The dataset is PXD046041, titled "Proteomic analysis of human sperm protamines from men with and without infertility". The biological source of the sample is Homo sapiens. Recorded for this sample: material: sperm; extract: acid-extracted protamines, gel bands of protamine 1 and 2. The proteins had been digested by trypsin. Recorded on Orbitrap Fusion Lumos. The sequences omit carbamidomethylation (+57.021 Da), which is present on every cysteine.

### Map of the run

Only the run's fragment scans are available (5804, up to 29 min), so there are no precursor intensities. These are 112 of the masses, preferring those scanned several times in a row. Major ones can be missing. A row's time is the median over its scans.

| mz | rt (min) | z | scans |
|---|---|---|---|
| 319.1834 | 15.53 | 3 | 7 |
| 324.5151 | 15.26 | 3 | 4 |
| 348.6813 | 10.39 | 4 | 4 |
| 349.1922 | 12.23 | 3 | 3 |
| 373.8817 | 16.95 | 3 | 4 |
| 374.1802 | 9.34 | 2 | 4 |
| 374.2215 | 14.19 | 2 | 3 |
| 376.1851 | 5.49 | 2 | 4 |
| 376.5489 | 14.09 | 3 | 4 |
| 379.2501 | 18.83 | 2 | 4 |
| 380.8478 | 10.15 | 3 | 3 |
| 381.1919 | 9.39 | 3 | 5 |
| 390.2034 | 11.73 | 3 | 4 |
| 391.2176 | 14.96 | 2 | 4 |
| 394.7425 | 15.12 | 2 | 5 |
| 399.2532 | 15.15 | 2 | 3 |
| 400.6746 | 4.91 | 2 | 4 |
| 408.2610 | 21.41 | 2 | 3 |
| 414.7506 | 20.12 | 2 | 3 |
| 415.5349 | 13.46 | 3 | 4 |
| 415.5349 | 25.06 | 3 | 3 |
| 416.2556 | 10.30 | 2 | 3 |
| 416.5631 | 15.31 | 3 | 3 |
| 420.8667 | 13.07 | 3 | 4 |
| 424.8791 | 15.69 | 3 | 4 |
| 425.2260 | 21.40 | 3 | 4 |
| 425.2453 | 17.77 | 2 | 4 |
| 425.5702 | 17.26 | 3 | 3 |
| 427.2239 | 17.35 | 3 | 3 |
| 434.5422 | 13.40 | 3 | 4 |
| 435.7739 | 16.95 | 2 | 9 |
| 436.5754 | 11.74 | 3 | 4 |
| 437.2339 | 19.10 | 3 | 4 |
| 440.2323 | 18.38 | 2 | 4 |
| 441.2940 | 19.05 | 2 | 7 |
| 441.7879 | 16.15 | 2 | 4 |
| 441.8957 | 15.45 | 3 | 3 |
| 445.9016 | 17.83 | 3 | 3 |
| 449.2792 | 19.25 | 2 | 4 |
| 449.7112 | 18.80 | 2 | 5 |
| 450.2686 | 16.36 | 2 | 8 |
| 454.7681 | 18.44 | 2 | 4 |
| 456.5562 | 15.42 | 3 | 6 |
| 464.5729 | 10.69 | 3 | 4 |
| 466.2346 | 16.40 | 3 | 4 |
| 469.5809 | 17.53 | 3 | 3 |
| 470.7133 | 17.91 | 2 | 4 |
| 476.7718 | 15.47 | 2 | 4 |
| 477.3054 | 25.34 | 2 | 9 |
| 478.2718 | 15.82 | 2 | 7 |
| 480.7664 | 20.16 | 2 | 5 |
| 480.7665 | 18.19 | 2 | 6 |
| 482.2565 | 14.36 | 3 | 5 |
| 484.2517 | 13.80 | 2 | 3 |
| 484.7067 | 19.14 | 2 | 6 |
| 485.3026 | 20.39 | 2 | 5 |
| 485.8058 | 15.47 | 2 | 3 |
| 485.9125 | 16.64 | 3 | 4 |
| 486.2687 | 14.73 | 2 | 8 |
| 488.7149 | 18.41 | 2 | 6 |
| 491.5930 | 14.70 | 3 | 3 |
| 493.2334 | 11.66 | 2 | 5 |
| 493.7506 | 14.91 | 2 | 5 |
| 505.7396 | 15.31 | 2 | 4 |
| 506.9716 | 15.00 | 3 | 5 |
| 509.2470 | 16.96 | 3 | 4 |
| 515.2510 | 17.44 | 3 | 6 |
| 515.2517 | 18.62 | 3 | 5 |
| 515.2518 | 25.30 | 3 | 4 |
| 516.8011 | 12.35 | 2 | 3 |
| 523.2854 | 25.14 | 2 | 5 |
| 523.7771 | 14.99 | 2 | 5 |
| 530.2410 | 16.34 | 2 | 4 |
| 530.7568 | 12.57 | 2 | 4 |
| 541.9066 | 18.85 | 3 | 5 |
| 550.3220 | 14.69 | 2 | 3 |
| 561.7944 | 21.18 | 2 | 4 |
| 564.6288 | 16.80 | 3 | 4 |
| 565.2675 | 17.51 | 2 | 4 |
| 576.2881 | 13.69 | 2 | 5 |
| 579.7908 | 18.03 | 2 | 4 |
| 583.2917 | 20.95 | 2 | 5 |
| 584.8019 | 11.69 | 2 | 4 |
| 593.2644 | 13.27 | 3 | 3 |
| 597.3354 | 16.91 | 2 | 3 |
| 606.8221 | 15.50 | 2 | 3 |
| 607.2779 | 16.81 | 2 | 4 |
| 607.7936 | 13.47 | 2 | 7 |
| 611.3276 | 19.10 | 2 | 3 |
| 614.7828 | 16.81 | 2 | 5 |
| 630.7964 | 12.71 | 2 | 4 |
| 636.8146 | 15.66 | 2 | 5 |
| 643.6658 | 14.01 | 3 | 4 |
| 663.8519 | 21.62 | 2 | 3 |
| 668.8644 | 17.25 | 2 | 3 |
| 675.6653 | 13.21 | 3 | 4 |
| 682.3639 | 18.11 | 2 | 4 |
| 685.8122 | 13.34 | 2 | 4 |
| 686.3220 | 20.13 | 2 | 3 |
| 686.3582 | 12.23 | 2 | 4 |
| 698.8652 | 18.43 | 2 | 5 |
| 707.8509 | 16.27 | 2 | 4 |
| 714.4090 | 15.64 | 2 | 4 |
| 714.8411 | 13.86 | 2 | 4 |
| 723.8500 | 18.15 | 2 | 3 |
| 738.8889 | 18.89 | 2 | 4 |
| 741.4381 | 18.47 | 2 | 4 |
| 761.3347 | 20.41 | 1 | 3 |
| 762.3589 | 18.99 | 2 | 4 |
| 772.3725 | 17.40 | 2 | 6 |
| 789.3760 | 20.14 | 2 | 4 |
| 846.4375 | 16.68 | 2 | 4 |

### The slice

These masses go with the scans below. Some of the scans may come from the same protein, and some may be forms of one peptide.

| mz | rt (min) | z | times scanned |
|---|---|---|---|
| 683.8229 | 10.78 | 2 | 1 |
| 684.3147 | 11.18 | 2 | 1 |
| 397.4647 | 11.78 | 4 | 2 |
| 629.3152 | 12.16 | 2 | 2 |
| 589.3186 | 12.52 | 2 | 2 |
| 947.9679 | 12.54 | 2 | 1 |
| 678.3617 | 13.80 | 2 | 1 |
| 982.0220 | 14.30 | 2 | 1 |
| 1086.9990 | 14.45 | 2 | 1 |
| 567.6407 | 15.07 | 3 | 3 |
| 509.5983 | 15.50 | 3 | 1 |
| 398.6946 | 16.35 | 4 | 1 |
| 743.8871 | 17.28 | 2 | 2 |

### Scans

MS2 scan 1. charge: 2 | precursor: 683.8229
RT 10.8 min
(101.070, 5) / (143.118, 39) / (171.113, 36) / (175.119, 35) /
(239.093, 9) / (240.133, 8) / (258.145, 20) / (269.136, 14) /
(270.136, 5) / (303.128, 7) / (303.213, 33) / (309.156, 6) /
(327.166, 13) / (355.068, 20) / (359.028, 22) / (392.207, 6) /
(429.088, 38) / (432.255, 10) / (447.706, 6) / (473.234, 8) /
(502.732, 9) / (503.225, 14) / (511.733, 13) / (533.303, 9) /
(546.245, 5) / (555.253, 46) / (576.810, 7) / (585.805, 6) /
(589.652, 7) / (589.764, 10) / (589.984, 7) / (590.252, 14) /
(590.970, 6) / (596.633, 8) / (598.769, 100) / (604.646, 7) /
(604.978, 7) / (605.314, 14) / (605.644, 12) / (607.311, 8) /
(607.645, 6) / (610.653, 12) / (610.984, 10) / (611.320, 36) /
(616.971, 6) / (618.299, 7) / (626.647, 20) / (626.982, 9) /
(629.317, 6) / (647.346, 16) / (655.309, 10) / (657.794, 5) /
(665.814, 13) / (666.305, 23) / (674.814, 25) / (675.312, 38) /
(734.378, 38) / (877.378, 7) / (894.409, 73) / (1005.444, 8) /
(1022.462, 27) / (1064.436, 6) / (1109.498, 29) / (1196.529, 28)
Fragment annotation:
- 175.119: y1+ +R
- 303.213: y2+ +K
- 432.255: y3+ +E
- 533.303: y4+ +T
- 647.346: y5+ +N
- 734.378: y6+ +S
- 894.409: y7+ +C
- 447.706: y7++
- 1022.462: y8+ +Q
- 511.733: y8++
- 1109.498: y9+ +S
- 555.253: y9++
- 1196.529: y10+ +S
- 598.769: y10++
- 655.309: y11++ +L
- 171.113: b2+ +GL
- 258.145: b3+ +S
- 473.234: b5+ +SQ
- 1064.436: b10+
- 877.378: y7-NH3+
- 1005.444: y8-NH3+
- 502.732: y8-H2O++
- 503.225: y8-NH3++
- 546.245: y9-H2O++
- 589.764: y10-H2O++
- 590.252: y10-NH3++
- 240.133: b3-H2O+
- 327.166: b4-H2O+
- 143.118: a2+
- 674.814: precursor-H2O++
- 675.312: precursor-NH3++
- 303.128: int SSQ
- 101.070: immonium Q
Candidate peptides:
- GLSSQCSNTEKR - 99%
Source protein: Semenogelin-2 (SEMG2, Q02383)

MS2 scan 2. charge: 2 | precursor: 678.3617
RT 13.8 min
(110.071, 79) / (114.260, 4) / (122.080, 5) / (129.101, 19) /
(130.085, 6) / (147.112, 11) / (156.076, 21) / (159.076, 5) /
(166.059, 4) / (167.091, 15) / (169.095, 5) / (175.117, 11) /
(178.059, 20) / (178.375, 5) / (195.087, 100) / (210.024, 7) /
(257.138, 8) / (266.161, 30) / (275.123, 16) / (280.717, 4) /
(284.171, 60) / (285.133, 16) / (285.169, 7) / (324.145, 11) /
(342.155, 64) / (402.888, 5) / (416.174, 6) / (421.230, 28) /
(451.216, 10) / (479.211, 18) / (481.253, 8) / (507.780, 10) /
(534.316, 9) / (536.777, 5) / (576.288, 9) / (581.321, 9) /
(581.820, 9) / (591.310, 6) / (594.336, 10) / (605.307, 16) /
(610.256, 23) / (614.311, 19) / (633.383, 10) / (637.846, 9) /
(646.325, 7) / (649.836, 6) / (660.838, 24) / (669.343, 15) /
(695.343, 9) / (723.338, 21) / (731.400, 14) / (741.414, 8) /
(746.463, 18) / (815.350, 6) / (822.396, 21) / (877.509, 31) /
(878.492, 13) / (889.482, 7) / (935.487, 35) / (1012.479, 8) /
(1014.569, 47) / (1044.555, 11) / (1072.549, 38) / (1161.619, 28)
Fragment annotation:
- 147.112: y1+ +K
- 284.171: y2+ +H
- 421.230: y3+ +H
- 534.316: y4+ +I
- 633.383: y5+ +V
- 746.463: y6+ +I
- 877.509: y7+ +M
- 1014.569: y8+ +H
- 507.780: y8++
- 1161.619: y9+ +F
- 581.321: y9++
- 195.087: b2+ +GH
- 342.155: b3+ +F
- 479.211: b4+ +H
- 610.256: b5+ +M
- 723.338: b6+ +I
- 822.396: b7+ +V
- 935.487: b8+ +I
- 1072.549: b9+ +H
- 536.777: b9++
- 605.307: b10++ +H
- 129.101: y1-H2O+
- 130.085: y1-NH3+
- 266.161: y2-H2O+
- 324.145: b3-H2O+
- 167.091: a2+
- 451.216: a4+
- 695.343: a6+
- 1044.555: a9+
- 257.138: int HF-CO
- 275.123: int HH
- 285.133: int HF
- 416.174: int FHM
- 110.071: immonium H
- 581.820: y9++ isotope
Candidate peptides:
- GHFHMIVIHHK - 99%
Source protein: Semenogelin-2 (SEMG2, Q02383)

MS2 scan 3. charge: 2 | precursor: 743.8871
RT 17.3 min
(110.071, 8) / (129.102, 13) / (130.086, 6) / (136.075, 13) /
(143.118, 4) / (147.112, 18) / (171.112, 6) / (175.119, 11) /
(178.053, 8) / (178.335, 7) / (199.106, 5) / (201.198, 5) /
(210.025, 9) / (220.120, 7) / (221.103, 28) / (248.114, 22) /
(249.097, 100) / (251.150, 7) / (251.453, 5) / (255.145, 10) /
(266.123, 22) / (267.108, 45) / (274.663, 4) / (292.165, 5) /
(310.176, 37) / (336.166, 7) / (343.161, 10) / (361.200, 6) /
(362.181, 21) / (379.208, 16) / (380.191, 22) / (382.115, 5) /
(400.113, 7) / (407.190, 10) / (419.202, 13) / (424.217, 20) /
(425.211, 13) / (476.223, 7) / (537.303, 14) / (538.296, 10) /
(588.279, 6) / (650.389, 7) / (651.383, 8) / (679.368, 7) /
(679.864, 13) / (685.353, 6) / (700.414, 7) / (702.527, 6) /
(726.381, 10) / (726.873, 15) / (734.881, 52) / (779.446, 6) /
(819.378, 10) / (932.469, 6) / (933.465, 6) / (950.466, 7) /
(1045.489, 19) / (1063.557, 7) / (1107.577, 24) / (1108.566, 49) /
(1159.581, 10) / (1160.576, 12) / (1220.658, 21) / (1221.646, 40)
Fragment annotation:
- 147.112: y1+ +K
- 310.176: y2+ +Y
- 424.217: y3+ +N
- 537.303: y4+ +L
- 650.389: y5+ +L
- 1108.566: y10+
- 1221.646: y11+ +L
- 679.864: y12++ +H
- 266.123: b2+ +QH
- 379.208: b3+ +L
- 419.202: b8++
- 950.466: b9+ +L
- 1063.557: b10+ +L
- 129.102: y1-H2O+
- 130.086: y1-NH3+
- 292.165: y2-H2O+
- 407.190: y3-NH3+
- 248.114: b2-H2O+
- 249.097: b2-NH3+
- 361.200: b3-H2O+
- 362.181: b3-NH3+
- 476.223: b5-NH3+
- 819.378: b8-H2O+
- 932.469: b9-H2O+
- 1159.581: b11-H2O+
- 1160.576: b11-NH3+
- 734.881: precursor-H2O++
- 143.118: int LG-CO
- 171.112: int LG
- 251.150: int HL
- 110.071: immonium H
- 136.075: immonium Y
- 933.465: b9-H2O+ isotope
Candidate peptides:
- QHLGGSQQ[+0.9840]LLNYK - 55%
- QHLGGSQ[+0.9840]QLLNYK - 40%
The fragments leave the site open.
Source protein: Semenogelin-2 (SEMG2, Q02383)

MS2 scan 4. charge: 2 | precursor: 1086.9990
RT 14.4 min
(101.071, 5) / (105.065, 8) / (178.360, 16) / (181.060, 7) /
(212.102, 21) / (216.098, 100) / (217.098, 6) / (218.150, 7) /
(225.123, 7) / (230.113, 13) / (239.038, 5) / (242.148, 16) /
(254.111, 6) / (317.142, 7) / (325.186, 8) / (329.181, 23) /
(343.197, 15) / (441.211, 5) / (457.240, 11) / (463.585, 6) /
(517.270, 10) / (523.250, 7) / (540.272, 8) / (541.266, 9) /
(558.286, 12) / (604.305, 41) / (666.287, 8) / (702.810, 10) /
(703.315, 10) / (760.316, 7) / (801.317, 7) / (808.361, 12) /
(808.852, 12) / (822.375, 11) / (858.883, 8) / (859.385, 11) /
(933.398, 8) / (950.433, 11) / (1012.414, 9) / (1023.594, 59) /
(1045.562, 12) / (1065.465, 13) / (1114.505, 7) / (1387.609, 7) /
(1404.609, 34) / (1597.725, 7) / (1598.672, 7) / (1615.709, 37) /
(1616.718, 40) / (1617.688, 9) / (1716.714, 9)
Fragment annotation:
- 218.150: y2+ +AK
- 517.270: y5+ +GQN
- 604.305: y6+ +S
- 822.375: y7+ +W[+31.9898]
- 950.433: y8+ +Q
- 1065.465: y9+ +D
- 1404.609: y12+ +PNQ
- 702.810: y12++
- 1615.709: y14+ +PN
- 808.361: y14++
- 858.883: y15++ +T
- 216.098: b2+ +SQ
- 329.181: b3+ +I
- 457.240: b4+ +Q
- 558.286: b5+ +T
- 933.398: y8-NH3+
- 1598.672: y14-NH3+
- 540.272: b5-H2O+
- 541.266: b5-NH3+
- 212.102: int PN
- 230.113: int QT
- 242.148: int QI
- 325.186: int IQT-H2O
- 343.197: int IQT
- 441.211: int QTPN
- 666.287: int PNPNQD
- 801.317: int PNQDQW[+31.9898]
- 101.071: immonium Q
- 703.315: y12++ isotope
- 859.385: y15++ isotope
- 1616.718: y14+ isotope
Candidate peptides:
- SQIQTPNPNQDQW[+31.9898]SGQNAK - 90%
Source protein: Semenogelin-2 (SEMG2, Q02383)

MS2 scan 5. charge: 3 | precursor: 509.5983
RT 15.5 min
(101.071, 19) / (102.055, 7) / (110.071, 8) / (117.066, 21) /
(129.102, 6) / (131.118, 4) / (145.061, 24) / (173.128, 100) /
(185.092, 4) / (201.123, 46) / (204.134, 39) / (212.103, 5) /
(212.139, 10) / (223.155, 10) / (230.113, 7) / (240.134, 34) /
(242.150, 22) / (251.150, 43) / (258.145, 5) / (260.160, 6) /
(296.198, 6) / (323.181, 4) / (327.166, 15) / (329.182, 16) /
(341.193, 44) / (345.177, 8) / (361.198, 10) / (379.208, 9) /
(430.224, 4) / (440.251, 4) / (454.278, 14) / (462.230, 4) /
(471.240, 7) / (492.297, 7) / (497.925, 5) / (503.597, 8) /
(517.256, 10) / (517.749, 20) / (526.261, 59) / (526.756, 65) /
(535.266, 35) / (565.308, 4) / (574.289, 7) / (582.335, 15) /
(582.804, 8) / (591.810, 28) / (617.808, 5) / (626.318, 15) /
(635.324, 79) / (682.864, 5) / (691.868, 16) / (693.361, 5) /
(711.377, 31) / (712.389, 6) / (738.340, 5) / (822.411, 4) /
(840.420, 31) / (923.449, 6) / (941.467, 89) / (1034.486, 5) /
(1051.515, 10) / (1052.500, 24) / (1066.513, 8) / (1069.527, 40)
Fragment annotation:
- 204.134: y2+ +GK
- 341.193: y3+ +H
- 454.278: y4+ +I
- 582.335: y5+ +Q
- 711.377: y6+ +E
- 840.420: y7+ +E
- 941.467: y8+ +T
- 471.240: y8++
- 1069.527: y9+ +Q
- 535.266: y9++
- 591.810: y10++ +I
- 635.324: y11++ +S
- 691.868: y12++ +I
- 145.061: b2+ +GS
- 258.145: b3+ +I
- 345.177: b4+ +S
- 129.102: y1-H2O+
- 323.181: y3-H2O+
- 565.308: y5-NH3+
- 693.361: y6-H2O+
- 822.411: y7-H2O+
- 923.449: y8-H2O+
- 462.230: y8-H2O++
- 1051.515: y9-H2O+
- 1052.500: y9-NH3+
- 526.261: y9-H2O++
- 526.756: y9-NH3++
- 582.804: y10-H2O++
- 626.318: y11-H2O++
- 682.864: y12-H2O++
- 240.134: b3-H2O+
- 327.166: b4-H2O+
- 440.251: b5-H2O+
- 117.066: a2+
- 503.597: precursor-H2O+++
- 173.128: int SI-CO
- 201.123: int SI
- 212.103: int QT-H2O
- 223.155: int IH-CO
- 230.113: int QT
- 242.150: int IQ
- 251.150: int IH
- 329.182: int SIQ
- 379.208: int QIH
- 101.071: immonium Q
- 102.055: immonium E
- 110.071: immonium H
Candidate peptides:
- GSISIQTEEQIHGK - 99%
Source protein: Semenogelin-2 (SEMG2, Q02383)

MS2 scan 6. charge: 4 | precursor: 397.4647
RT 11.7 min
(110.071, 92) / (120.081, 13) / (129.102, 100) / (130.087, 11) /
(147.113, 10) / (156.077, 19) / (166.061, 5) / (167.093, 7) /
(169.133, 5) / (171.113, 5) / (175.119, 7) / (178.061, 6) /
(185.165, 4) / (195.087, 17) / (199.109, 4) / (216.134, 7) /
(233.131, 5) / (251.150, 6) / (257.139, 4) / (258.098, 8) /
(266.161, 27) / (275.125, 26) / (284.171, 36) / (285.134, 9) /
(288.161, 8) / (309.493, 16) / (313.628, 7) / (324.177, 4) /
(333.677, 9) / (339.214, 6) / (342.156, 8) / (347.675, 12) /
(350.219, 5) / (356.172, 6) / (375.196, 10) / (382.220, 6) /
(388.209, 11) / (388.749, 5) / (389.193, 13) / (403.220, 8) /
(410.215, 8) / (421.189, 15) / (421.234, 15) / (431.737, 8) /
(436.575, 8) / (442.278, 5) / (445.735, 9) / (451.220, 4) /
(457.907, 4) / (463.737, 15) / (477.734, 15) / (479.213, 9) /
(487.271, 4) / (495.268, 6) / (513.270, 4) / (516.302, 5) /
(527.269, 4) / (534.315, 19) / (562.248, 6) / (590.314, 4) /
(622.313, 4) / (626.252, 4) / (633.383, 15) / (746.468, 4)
Against scan 2, the neutral mass is about 231.12 Da heavier. Recurring here: that scan's y1+, y2+, y3+, y4+, y5+ and y6+.
Fragment annotation:
- 147.113: y1+ +K
- 284.171: y2+ +H
- 421.234: y3+ +H
- 534.315: y4+ +I
- 633.383: y5+ +V
- 746.468: y6+ +I
- 457.907: y11+++
- 216.134: b2+ +SK
- 410.215: b4+ +GH
- 347.675: b6++ +FH
- 421.189: b7++ +M[+15.9949]
- 477.734: b8++ +I
- 527.269: b9++ +V
- 129.102: y1-H2O+
- 130.087: y1-NH3+
- 266.161: y2-H2O+
- 403.220: y3-H2O+
- 516.302: y4-H2O+
- 199.109: b2-NH3+
- 382.220: a4+
- 342.156: int GHF
- 350.219: int VIH
- 388.209: int IHH
- 479.213: int GHFH
- 110.071: immonium H
- 120.081: immonium F
Candidate peptides:
- SKGHFHM[+15.9949]IVIHHK - 99%
Source protein: Semenogelin-2 (SEMG2, Q02383)

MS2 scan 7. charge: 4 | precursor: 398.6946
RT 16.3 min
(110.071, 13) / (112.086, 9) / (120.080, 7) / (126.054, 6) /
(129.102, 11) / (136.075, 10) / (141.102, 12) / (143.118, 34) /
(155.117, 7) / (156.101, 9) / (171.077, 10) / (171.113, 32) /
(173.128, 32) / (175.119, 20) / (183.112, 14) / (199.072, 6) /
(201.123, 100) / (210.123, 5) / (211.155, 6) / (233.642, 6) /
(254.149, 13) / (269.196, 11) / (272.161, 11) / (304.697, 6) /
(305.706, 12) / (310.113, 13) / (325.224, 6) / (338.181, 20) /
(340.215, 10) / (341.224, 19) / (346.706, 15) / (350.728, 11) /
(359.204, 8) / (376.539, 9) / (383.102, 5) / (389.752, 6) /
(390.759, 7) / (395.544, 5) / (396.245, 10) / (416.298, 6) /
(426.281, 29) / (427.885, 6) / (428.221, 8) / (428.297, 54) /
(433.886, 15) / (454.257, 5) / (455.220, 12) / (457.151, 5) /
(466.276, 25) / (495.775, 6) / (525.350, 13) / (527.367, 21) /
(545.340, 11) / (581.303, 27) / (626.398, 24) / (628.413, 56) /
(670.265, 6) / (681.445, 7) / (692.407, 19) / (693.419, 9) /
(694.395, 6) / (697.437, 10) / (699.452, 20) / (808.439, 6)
Fragment annotation:
- 175.119: y1+ +R
- 338.181: y2+ +Y
- 466.276: y3+ +K
- 233.642: y3++
- 581.303: y4+ +D
- 694.395: y5+ +L
- 808.439: y6+ +N
- 454.257: y7++ +V
- 455.220: y11+++
- 201.123: a2+
- 310.113: int DGH
- 457.151: int DGHM[+15.9949]
- 110.071: immonium H
- 112.086: immonium R-NH3
- 136.075: immonium Y
Candidate peptides:
- DIDGHM[+15.9949]VNLDKYR - 99%
Source protein: Phospholipid hydroperoxide glutathione peroxidase GPX4 (GPX4, P36969)

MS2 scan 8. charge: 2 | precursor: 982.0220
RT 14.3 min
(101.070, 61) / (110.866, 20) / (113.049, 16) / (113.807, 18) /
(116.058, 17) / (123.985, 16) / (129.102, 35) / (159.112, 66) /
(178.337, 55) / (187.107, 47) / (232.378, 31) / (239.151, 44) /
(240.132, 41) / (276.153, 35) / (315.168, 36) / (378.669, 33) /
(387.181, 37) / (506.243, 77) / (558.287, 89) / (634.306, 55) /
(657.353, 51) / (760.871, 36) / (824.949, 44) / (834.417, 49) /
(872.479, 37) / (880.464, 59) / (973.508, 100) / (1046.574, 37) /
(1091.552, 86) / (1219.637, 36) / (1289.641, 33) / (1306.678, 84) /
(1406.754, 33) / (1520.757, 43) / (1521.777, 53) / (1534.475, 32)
Fragment annotation:
- 276.153: y2+ +EK
- 506.243: y4+ +TE
- 634.306: y5+ +Q
- 834.417: y7+ +SI
- 1091.552: y10+ +GSI
- 1219.637: y11+ +K
- 1306.678: y12+ +S
- 1520.757: y14+ +DV
- 824.949: y15++ +K
- 187.107: b2+ +SV
- 315.168: b3+ +Q
- 558.287: b5+ +KD
- 657.353: b6+ +V
- 872.479: b8+ +SK
- 129.102: y1-H2O+
- 387.181: y3-H2O+
- 1289.641: y12-NH3+
- 880.464: y16-NH3++
- 159.112: a2+
- 973.508: precursor-NH3++
- 101.070: immonium Q
Candidate peptides:
- SVQKDVSKGSISIQTEEK - 99%
Source protein: Semenogelin-2 (SEMG2, Q02383)

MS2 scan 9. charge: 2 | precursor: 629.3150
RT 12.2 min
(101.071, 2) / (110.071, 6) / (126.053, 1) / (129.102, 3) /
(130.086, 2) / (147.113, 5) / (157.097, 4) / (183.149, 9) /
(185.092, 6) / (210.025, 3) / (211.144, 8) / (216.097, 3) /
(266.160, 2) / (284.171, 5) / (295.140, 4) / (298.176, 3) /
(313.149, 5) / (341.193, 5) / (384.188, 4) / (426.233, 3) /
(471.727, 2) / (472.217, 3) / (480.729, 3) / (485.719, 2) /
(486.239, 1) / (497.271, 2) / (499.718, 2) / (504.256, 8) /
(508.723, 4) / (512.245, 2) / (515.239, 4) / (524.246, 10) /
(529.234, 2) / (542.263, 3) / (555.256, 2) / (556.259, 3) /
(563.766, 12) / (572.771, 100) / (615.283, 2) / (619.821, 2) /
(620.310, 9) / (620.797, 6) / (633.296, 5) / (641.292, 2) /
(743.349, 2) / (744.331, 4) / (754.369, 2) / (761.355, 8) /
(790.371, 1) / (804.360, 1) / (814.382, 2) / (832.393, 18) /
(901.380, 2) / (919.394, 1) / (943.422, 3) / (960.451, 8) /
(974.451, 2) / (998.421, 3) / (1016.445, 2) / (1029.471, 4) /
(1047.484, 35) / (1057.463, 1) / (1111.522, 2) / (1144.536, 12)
Fragment annotation:
- 147.113: y1+ +K
- 284.171: y2+ +H
- 341.193: y3+ +G
- 504.256: y4+ +Y
- 633.296: y5+ +E
- 761.355: y6+ +Q
- 832.393: y7+ +A
- 960.451: y8+ +Q
- 480.729: y8++
- 1047.484: y9+ +S
- 524.246: y9++
- 1144.536: y10+ +P
- 572.771: y10++
- 211.144: b2+ +IP
- 298.176: b3+ +S
- 426.233: b4+ +Q
- 497.271: b5+ +A
- 754.369: b7+ +QE
- 974.451: b9+ +YG
- 1111.522: b10+ +H
- 556.259: b10++
- 129.102: y1-H2O+
- 130.086: y1-NH3+
- 266.160: y2-H2O+
- 615.283: y5-H2O+
- 743.349: y6-H2O+
- 744.331: y6-NH3+
- 814.382: y7-H2O+
- 943.422: y8-NH3+
- 471.727: y8-H2O++
- 472.217: y8-NH3++
- 1029.471: y9-H2O+
- 515.239: y9-H2O++
- 563.766: y10-H2O++
- 183.149: a2+
- 620.310: precursor-H2O++
- 620.797: precursor-NH3++
- 157.097: int PS-CO
- 185.092: int PS
- 216.097: int SQ
- 295.140: int PSQ-H2O
- 313.149: int PSQ
- 384.188: int PSQA
- 512.245: int PSQAQ
- 101.071: immonium Q
- 110.071: immonium H
Candidate peptides:
- IPSQAQEYGHK - 99%
Source protein: Semenogelin-2 (SEMG2, Q02383)

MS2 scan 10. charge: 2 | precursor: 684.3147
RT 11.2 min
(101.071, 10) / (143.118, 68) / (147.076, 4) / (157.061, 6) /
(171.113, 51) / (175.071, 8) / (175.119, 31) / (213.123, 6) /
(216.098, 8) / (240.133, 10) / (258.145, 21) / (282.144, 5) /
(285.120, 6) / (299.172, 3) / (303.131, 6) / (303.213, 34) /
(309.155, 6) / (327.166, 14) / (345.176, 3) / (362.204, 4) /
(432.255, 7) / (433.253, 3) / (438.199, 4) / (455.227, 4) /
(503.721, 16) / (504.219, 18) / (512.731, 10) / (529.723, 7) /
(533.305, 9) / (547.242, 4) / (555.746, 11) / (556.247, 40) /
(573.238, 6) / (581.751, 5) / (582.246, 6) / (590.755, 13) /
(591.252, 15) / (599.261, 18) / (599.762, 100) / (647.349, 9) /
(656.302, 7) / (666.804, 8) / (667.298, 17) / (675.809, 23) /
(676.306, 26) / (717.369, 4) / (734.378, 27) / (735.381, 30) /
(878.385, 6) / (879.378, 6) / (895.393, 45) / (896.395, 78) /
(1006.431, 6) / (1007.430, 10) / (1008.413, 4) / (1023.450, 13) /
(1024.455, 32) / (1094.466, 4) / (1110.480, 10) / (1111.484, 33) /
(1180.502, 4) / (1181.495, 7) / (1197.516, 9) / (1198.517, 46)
Compared with scan 1, this peptide measures about 0.98 Da heavier. The peaks in common include that scan's b2+, b3+, y1+, y2+, y3+ and y4+. Moved by the same mass, divided by the ion's charge: scan 1's y7+ to 895.393, y8+ to 1023.450, y9+ to 1110.480, y9++ to 555.746, y10+ to 1197.516.
Fragment annotation:
- 175.119: y1+ +R
- 303.213: y2+ +K
- 432.255: y3+ +E
- 533.305: y4+ +T
- 895.393: y7+ +CSN[+0.9840]
- 1023.450: y8+ +Q
- 1110.480: y9+ +S
- 555.746: y9++
- 1197.516: y10+ +S
- 599.261: y10++
- 171.113: b2+ +GL
- 258.145: b3+ +S
- 345.176: b4+ +S
- 1006.431: y8-NH3+
- 503.721: y8-NH3++
- 240.133: b3-H2O+
- 327.166: b4-H2O+
- 455.227: b5-H2O+
- 143.118: a2+
- 147.076: int SS-CO
- 157.061: int SS-H2O
- 175.071: int SS
- 216.098: int SQ
- 285.120: int SSQ-H2O
- 303.131: int SSQ
- 101.071: immonium Q
- 504.219: y8-NH3++ isotope
Candidate peptides:
- GLSSQCSN[+0.9840]TEKR - 70%
- GLSSQ[+0.9840]CSNTEKR - 5%
The fragments leave the site open.
Source protein: Semenogelin-2 (SEMG2, Q02383), if the peptide is right

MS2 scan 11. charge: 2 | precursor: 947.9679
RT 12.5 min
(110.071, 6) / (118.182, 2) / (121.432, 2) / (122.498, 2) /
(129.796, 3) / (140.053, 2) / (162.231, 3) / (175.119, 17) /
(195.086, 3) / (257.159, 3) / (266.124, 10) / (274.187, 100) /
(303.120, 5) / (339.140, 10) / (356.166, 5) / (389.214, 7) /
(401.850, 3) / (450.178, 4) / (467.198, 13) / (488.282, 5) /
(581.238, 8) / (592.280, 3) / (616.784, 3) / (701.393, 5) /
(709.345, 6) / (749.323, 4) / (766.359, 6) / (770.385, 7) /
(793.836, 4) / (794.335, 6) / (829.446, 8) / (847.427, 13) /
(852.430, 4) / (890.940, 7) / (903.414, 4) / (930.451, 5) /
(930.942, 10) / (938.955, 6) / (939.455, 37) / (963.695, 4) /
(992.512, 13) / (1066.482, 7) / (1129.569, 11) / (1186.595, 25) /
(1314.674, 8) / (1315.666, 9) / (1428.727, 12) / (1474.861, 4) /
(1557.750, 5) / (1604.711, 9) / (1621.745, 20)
Fragment annotation:
- 175.119: y1+ +R
- 274.187: y2+ +V
- 389.214: y3+ +D
- 488.282: y4+ +V
- 701.393: y6+ +NV
- 829.446: y7+ +Q
- 992.512: y8+ +Y
- 1129.569: y9+ +H
- 1186.595: y10+ +G
- 1314.674: y11+ +K
- 1428.727: y12+ +N
- 847.427: y14++ +HQ
- 890.940: y15++ +S
- 339.140: b3+ +NSH
- 467.198: b4+ +Q
- 581.238: b5+ +N
- 709.345: b6+ +K
- 766.359: b7+ +G
- 903.414: b8+ +H
- 1066.482: b9+ +Y
- 1621.745: b14+
- 257.159: y2-NH3+
- 770.385: y13-NH3++
- 450.178: b4-NH3+
- 749.323: b7-NH3+
- 1604.711: b14-NH3+
- 938.955: precursor-H2O++
- 939.455: precursor-NH3++
- 195.086: int GH
- 266.124: int HQ
- 110.071: immonium H
- 1315.666: y11+ isotope
Candidate peptides:
- NSHQNKGHYQNVVDVR - 99%
Source protein: Semenogelin-2 (SEMG2, Q02383)

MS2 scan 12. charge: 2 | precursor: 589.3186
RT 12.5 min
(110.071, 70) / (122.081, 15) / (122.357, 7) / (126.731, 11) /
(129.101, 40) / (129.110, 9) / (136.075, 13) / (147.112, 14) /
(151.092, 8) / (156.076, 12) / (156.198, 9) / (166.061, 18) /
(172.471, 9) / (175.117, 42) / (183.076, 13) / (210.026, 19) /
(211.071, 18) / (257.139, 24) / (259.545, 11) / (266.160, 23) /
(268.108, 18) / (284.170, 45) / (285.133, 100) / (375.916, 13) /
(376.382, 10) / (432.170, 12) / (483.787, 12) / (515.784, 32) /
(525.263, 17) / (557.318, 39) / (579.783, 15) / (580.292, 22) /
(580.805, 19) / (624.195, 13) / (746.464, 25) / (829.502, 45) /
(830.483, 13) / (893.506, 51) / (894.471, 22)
Against scan 6, the neutral mass is about 409.21 Da lighter. Shared peaks include that scan's y1+, y2+ and y6+.
Fragment annotation:
- 147.112: y1+ +K
- 284.170: y2+ +H
- 746.464: y6+
- 893.506: y7+ +M[+15.9949]
- 515.784: y8++ +H
- 285.133: b2+ +FH
- 432.170: b3+ +M[+15.9949]
- 894.471: b7+
- 129.101: y1-H2O+
- 266.160: y2-H2O+
- 829.502: y7-CH4SO+
- 483.787: y8-CH4SO++
- 257.139: a2+
- 557.318: precursor-CH4SO++
- 580.805: precursor-NH3++
- 110.071: immonium H
Candidate peptides:
- FHM[+15.9949]IVIHHK - 99%
Source protein: Semenogelin-2 (SEMG2, Q02383)

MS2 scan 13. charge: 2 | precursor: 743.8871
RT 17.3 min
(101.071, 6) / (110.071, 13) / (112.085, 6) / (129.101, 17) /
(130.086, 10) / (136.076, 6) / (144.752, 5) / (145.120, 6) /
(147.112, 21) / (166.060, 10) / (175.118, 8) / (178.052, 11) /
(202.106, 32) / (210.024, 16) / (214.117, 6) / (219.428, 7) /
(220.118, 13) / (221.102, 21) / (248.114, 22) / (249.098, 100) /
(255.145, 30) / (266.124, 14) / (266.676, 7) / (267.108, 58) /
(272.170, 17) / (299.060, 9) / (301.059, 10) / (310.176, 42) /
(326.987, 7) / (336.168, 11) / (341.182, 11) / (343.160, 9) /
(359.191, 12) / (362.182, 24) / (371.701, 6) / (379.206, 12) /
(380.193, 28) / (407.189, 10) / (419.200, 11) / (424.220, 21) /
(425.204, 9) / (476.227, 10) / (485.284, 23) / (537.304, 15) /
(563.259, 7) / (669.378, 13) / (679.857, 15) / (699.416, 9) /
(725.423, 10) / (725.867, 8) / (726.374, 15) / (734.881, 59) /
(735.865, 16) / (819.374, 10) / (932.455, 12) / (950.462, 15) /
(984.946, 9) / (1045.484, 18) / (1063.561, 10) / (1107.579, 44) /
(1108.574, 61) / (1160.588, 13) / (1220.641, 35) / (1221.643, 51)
Fragment annotation:
- 147.112: y1+ +K
- 310.176: y2+ +Y
- 424.220: y3+ +N
- 537.304: y4+ +L
- 1108.574: y10+
- 1221.643: y11+ +L
- 679.857: y12++ +H
- 266.124: b2+ +QH
- 379.206: b3+ +L
- 419.200: b8++
- 950.462: b9+ +L
- 1063.561: b10+ +L
- 129.101: y1-H2O+
- 130.086: y1-NH3+
- 407.189: y3-NH3+
- 248.114: b2-H2O+
- 249.098: b2-NH3+
- 362.182: b3-NH3+
- 476.227: b5-NH3+
- 563.259: b6-NH3+
- 819.374: b8-H2O+
- 932.455: b9-H2O+
- 1160.588: b11-NH3+
- 101.071: a1+
- 734.881: precursor-H2O++
- 110.071: immonium H
- 136.076: immonium Y
Candidate peptides:
- QHLGGSQQ[+0.9840]LLNYK - 50%
- QHLGGSQ[+0.9840]QLLNYK - 40%
The fragments leave the site open.
Source protein: Semenogelin-2 (SEMG2, Q02383)

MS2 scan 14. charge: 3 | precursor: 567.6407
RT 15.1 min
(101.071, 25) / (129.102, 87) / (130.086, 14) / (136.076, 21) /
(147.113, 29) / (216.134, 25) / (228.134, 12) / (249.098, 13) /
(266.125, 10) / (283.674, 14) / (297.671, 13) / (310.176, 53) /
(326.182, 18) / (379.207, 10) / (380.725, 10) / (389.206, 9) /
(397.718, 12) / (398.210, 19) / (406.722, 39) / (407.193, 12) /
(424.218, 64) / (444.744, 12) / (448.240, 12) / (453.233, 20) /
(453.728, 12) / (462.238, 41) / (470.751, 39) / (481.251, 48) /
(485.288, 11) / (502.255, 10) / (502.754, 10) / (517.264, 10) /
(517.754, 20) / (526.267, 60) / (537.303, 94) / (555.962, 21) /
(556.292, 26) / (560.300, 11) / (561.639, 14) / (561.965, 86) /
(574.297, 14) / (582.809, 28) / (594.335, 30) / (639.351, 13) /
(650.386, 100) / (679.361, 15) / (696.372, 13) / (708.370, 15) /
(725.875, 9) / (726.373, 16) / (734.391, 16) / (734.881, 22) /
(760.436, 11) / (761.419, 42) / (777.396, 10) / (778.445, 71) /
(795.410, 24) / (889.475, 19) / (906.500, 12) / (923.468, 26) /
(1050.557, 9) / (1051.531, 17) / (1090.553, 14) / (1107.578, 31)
Fragment annotation:
- 147.113: y1+ +K
- 310.176: y2+ +Y
- 424.218: y3+ +N
- 537.303: y4+ +L
- 650.386: y5+ +L
- 778.445: y6+ +Q
- 906.500: y7+ +Q
- 1050.557: y9+ +GS
- 1107.578: y10+ +G
- 679.361: y12++ +HL
- 216.134: b2+ +SK
- 481.251: b4+ +QH
- 594.335: b5+ +L
- 297.671: b5++
- 326.182: b6++ +G
- 795.410: b8+ +GS
- 398.210: b8++
- 923.468: b9+ +Q
- 462.238: b9++
- 1051.531: b10+ +Q
- 526.267: b10++
- 582.809: b11++ +L
- 639.351: b12++ +L
- 696.372: b13++ +N
- 129.102: y1-H2O+
- 130.086: y1-NH3+
- 407.193: y3-NH3+
- 761.419: y6-NH3+
- 889.475: y7-NH3+
- 1090.553: y10-NH3+
- 734.391: y13-H2O++
- 734.881: y13-NH3++
- 777.396: b8-H2O+
- 389.206: b8-H2O++
- 453.233: b9-H2O++
- 453.728: b9-NH3++
- 517.264: b10-H2O++
- 517.754: b10-NH3++
- 574.297: b11-NH3++
- 561.639: precursor-H2O+++
- 561.965: precursor-NH3+++
- 228.134: int LN
- 266.125: int QH
- 379.207: int QHL
- 101.071: immonium Q
- 136.076: immonium Y
Candidate peptides:
- SKQHLGGSQQLLNYK - 99%
Source protein: Semenogelin-2 (SEMG2, Q02383)

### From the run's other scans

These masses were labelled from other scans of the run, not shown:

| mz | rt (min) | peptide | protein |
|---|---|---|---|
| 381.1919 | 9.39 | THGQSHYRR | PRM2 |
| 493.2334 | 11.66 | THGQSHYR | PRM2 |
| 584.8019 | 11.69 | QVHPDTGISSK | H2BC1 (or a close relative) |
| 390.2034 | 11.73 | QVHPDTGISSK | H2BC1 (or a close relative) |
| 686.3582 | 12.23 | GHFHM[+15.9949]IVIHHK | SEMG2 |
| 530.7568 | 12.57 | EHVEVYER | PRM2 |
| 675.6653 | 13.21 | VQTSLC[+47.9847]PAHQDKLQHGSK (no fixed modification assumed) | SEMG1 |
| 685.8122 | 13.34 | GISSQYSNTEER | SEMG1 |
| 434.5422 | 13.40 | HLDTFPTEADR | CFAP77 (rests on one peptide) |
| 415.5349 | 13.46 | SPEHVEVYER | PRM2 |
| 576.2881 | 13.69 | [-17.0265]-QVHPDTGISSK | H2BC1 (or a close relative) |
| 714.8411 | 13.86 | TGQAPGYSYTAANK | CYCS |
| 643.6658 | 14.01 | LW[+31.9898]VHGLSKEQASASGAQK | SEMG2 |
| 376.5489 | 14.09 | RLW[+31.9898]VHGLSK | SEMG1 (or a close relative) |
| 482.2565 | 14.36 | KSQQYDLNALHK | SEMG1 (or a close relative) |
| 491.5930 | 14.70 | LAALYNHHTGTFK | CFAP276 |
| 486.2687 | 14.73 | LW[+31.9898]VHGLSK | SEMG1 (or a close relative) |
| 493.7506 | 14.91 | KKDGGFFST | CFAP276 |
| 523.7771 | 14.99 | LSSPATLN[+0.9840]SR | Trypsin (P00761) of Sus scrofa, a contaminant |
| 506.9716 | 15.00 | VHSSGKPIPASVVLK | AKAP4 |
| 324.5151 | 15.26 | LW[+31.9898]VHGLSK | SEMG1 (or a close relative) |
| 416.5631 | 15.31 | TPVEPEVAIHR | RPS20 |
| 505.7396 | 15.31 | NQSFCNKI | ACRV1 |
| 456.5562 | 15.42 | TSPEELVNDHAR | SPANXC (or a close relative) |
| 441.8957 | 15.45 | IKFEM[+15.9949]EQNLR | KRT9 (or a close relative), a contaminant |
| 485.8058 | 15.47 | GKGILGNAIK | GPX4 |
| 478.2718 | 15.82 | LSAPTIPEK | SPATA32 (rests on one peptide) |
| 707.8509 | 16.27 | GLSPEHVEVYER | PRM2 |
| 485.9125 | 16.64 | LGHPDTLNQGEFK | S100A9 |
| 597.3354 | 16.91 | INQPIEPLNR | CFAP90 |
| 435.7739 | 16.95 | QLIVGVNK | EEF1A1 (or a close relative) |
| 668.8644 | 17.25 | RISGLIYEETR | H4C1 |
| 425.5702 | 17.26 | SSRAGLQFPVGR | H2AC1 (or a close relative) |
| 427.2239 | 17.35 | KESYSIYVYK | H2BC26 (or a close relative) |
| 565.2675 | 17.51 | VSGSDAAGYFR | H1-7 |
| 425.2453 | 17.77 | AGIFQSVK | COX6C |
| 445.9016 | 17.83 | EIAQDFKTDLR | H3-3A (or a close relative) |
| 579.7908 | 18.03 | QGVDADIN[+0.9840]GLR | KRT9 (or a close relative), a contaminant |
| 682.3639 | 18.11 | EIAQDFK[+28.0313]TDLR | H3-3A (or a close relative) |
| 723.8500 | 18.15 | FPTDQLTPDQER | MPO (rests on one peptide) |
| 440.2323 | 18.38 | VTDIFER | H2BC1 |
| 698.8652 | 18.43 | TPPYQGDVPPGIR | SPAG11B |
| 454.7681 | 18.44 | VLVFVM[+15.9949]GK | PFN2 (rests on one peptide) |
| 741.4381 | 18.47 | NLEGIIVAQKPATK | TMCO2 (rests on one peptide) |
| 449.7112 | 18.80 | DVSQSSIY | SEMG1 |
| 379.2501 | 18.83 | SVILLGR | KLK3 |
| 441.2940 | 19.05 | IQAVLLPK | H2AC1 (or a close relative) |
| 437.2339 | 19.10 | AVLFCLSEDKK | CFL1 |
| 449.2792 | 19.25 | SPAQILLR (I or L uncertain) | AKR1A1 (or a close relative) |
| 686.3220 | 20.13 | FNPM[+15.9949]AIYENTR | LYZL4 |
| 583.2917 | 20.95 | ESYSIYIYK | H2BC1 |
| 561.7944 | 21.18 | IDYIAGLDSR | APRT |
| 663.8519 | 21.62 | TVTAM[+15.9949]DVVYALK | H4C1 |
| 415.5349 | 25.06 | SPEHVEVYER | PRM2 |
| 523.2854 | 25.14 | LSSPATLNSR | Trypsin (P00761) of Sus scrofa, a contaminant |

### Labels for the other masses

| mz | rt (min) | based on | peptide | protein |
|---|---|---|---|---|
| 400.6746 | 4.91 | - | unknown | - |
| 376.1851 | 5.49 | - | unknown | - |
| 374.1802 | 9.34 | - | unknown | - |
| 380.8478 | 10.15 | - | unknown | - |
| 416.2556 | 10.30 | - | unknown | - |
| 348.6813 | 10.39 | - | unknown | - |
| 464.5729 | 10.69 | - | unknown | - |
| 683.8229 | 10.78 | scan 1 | GLSSQCSNTEKR | SEMG2 |
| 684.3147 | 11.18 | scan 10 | GLSSQCSN[+0.9840]TEKR (uncertain) | SEMG2, if the peptide is right |
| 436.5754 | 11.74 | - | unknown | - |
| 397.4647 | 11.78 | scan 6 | SKGHFHM[+15.9949]IVIHHK | SEMG2 |
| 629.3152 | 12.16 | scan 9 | IPSQAQEYGHK | SEMG2 |
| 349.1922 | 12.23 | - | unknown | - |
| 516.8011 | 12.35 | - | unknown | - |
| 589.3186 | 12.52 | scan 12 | FHM[+15.9949]IVIHHK | SEMG2 |
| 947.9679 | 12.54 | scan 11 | NSHQNKGHYQNVVDVR | SEMG2 |
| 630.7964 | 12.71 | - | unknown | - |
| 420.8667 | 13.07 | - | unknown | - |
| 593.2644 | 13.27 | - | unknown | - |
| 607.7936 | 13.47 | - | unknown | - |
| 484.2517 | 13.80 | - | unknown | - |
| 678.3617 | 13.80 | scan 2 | GHFHMIVIHHK | SEMG2 |
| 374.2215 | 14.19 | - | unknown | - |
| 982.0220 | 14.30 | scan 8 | SVQKDVSKGSISIQTEEK | SEMG2 |
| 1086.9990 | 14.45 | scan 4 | SQIQTPNPNQDQW[+31.9898]SGQNAK | SEMG2 |
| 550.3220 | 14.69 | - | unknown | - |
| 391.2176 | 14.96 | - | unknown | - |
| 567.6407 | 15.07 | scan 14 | SKQHLGGSQQLLNYK | SEMG2 |
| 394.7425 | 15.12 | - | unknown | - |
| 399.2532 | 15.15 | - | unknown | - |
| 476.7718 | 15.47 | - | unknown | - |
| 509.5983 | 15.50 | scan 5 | GSISIQTEEQIHGK | SEMG2 |
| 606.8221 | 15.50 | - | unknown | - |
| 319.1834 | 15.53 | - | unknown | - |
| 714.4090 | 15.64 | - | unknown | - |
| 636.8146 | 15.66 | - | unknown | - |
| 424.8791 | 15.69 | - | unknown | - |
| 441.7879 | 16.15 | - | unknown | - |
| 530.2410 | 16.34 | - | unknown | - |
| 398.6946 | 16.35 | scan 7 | DIDGHM[+15.9949]VNLDKYR | GPX4 |
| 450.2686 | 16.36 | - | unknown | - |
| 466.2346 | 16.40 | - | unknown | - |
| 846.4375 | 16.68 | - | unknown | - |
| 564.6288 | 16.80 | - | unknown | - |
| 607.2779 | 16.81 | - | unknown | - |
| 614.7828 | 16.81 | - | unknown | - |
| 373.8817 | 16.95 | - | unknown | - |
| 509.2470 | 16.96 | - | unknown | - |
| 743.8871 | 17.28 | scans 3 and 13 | QHLGGSQQ[+0.9840]LLNYK (site uncertain) | SEMG2 |
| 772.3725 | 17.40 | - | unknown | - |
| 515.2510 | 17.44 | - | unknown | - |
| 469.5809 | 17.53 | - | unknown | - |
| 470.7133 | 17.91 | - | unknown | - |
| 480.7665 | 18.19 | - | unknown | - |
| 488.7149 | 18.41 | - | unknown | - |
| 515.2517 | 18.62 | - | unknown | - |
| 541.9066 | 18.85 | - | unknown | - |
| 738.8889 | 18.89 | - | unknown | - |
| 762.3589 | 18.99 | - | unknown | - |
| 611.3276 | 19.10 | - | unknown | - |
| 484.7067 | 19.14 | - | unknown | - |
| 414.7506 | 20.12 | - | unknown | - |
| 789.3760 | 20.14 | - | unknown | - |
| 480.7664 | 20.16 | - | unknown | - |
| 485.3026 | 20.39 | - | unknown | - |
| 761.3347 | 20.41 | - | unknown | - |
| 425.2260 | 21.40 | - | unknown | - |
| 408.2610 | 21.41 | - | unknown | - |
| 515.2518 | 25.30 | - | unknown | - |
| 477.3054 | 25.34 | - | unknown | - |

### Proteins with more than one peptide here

- Scans 1, 2, 3, 4, 5, 6, 8, 9, 11, 12, 13 and 14: 11 peptides of Semenogelin-2 (SEMG2, Q02383). These scans cover residues 96-110, 119-131, 154-165, 212-227, 304-321, 372-385, 392-402 and 506-524 of its 582 residues. Scan 10 may belong here too.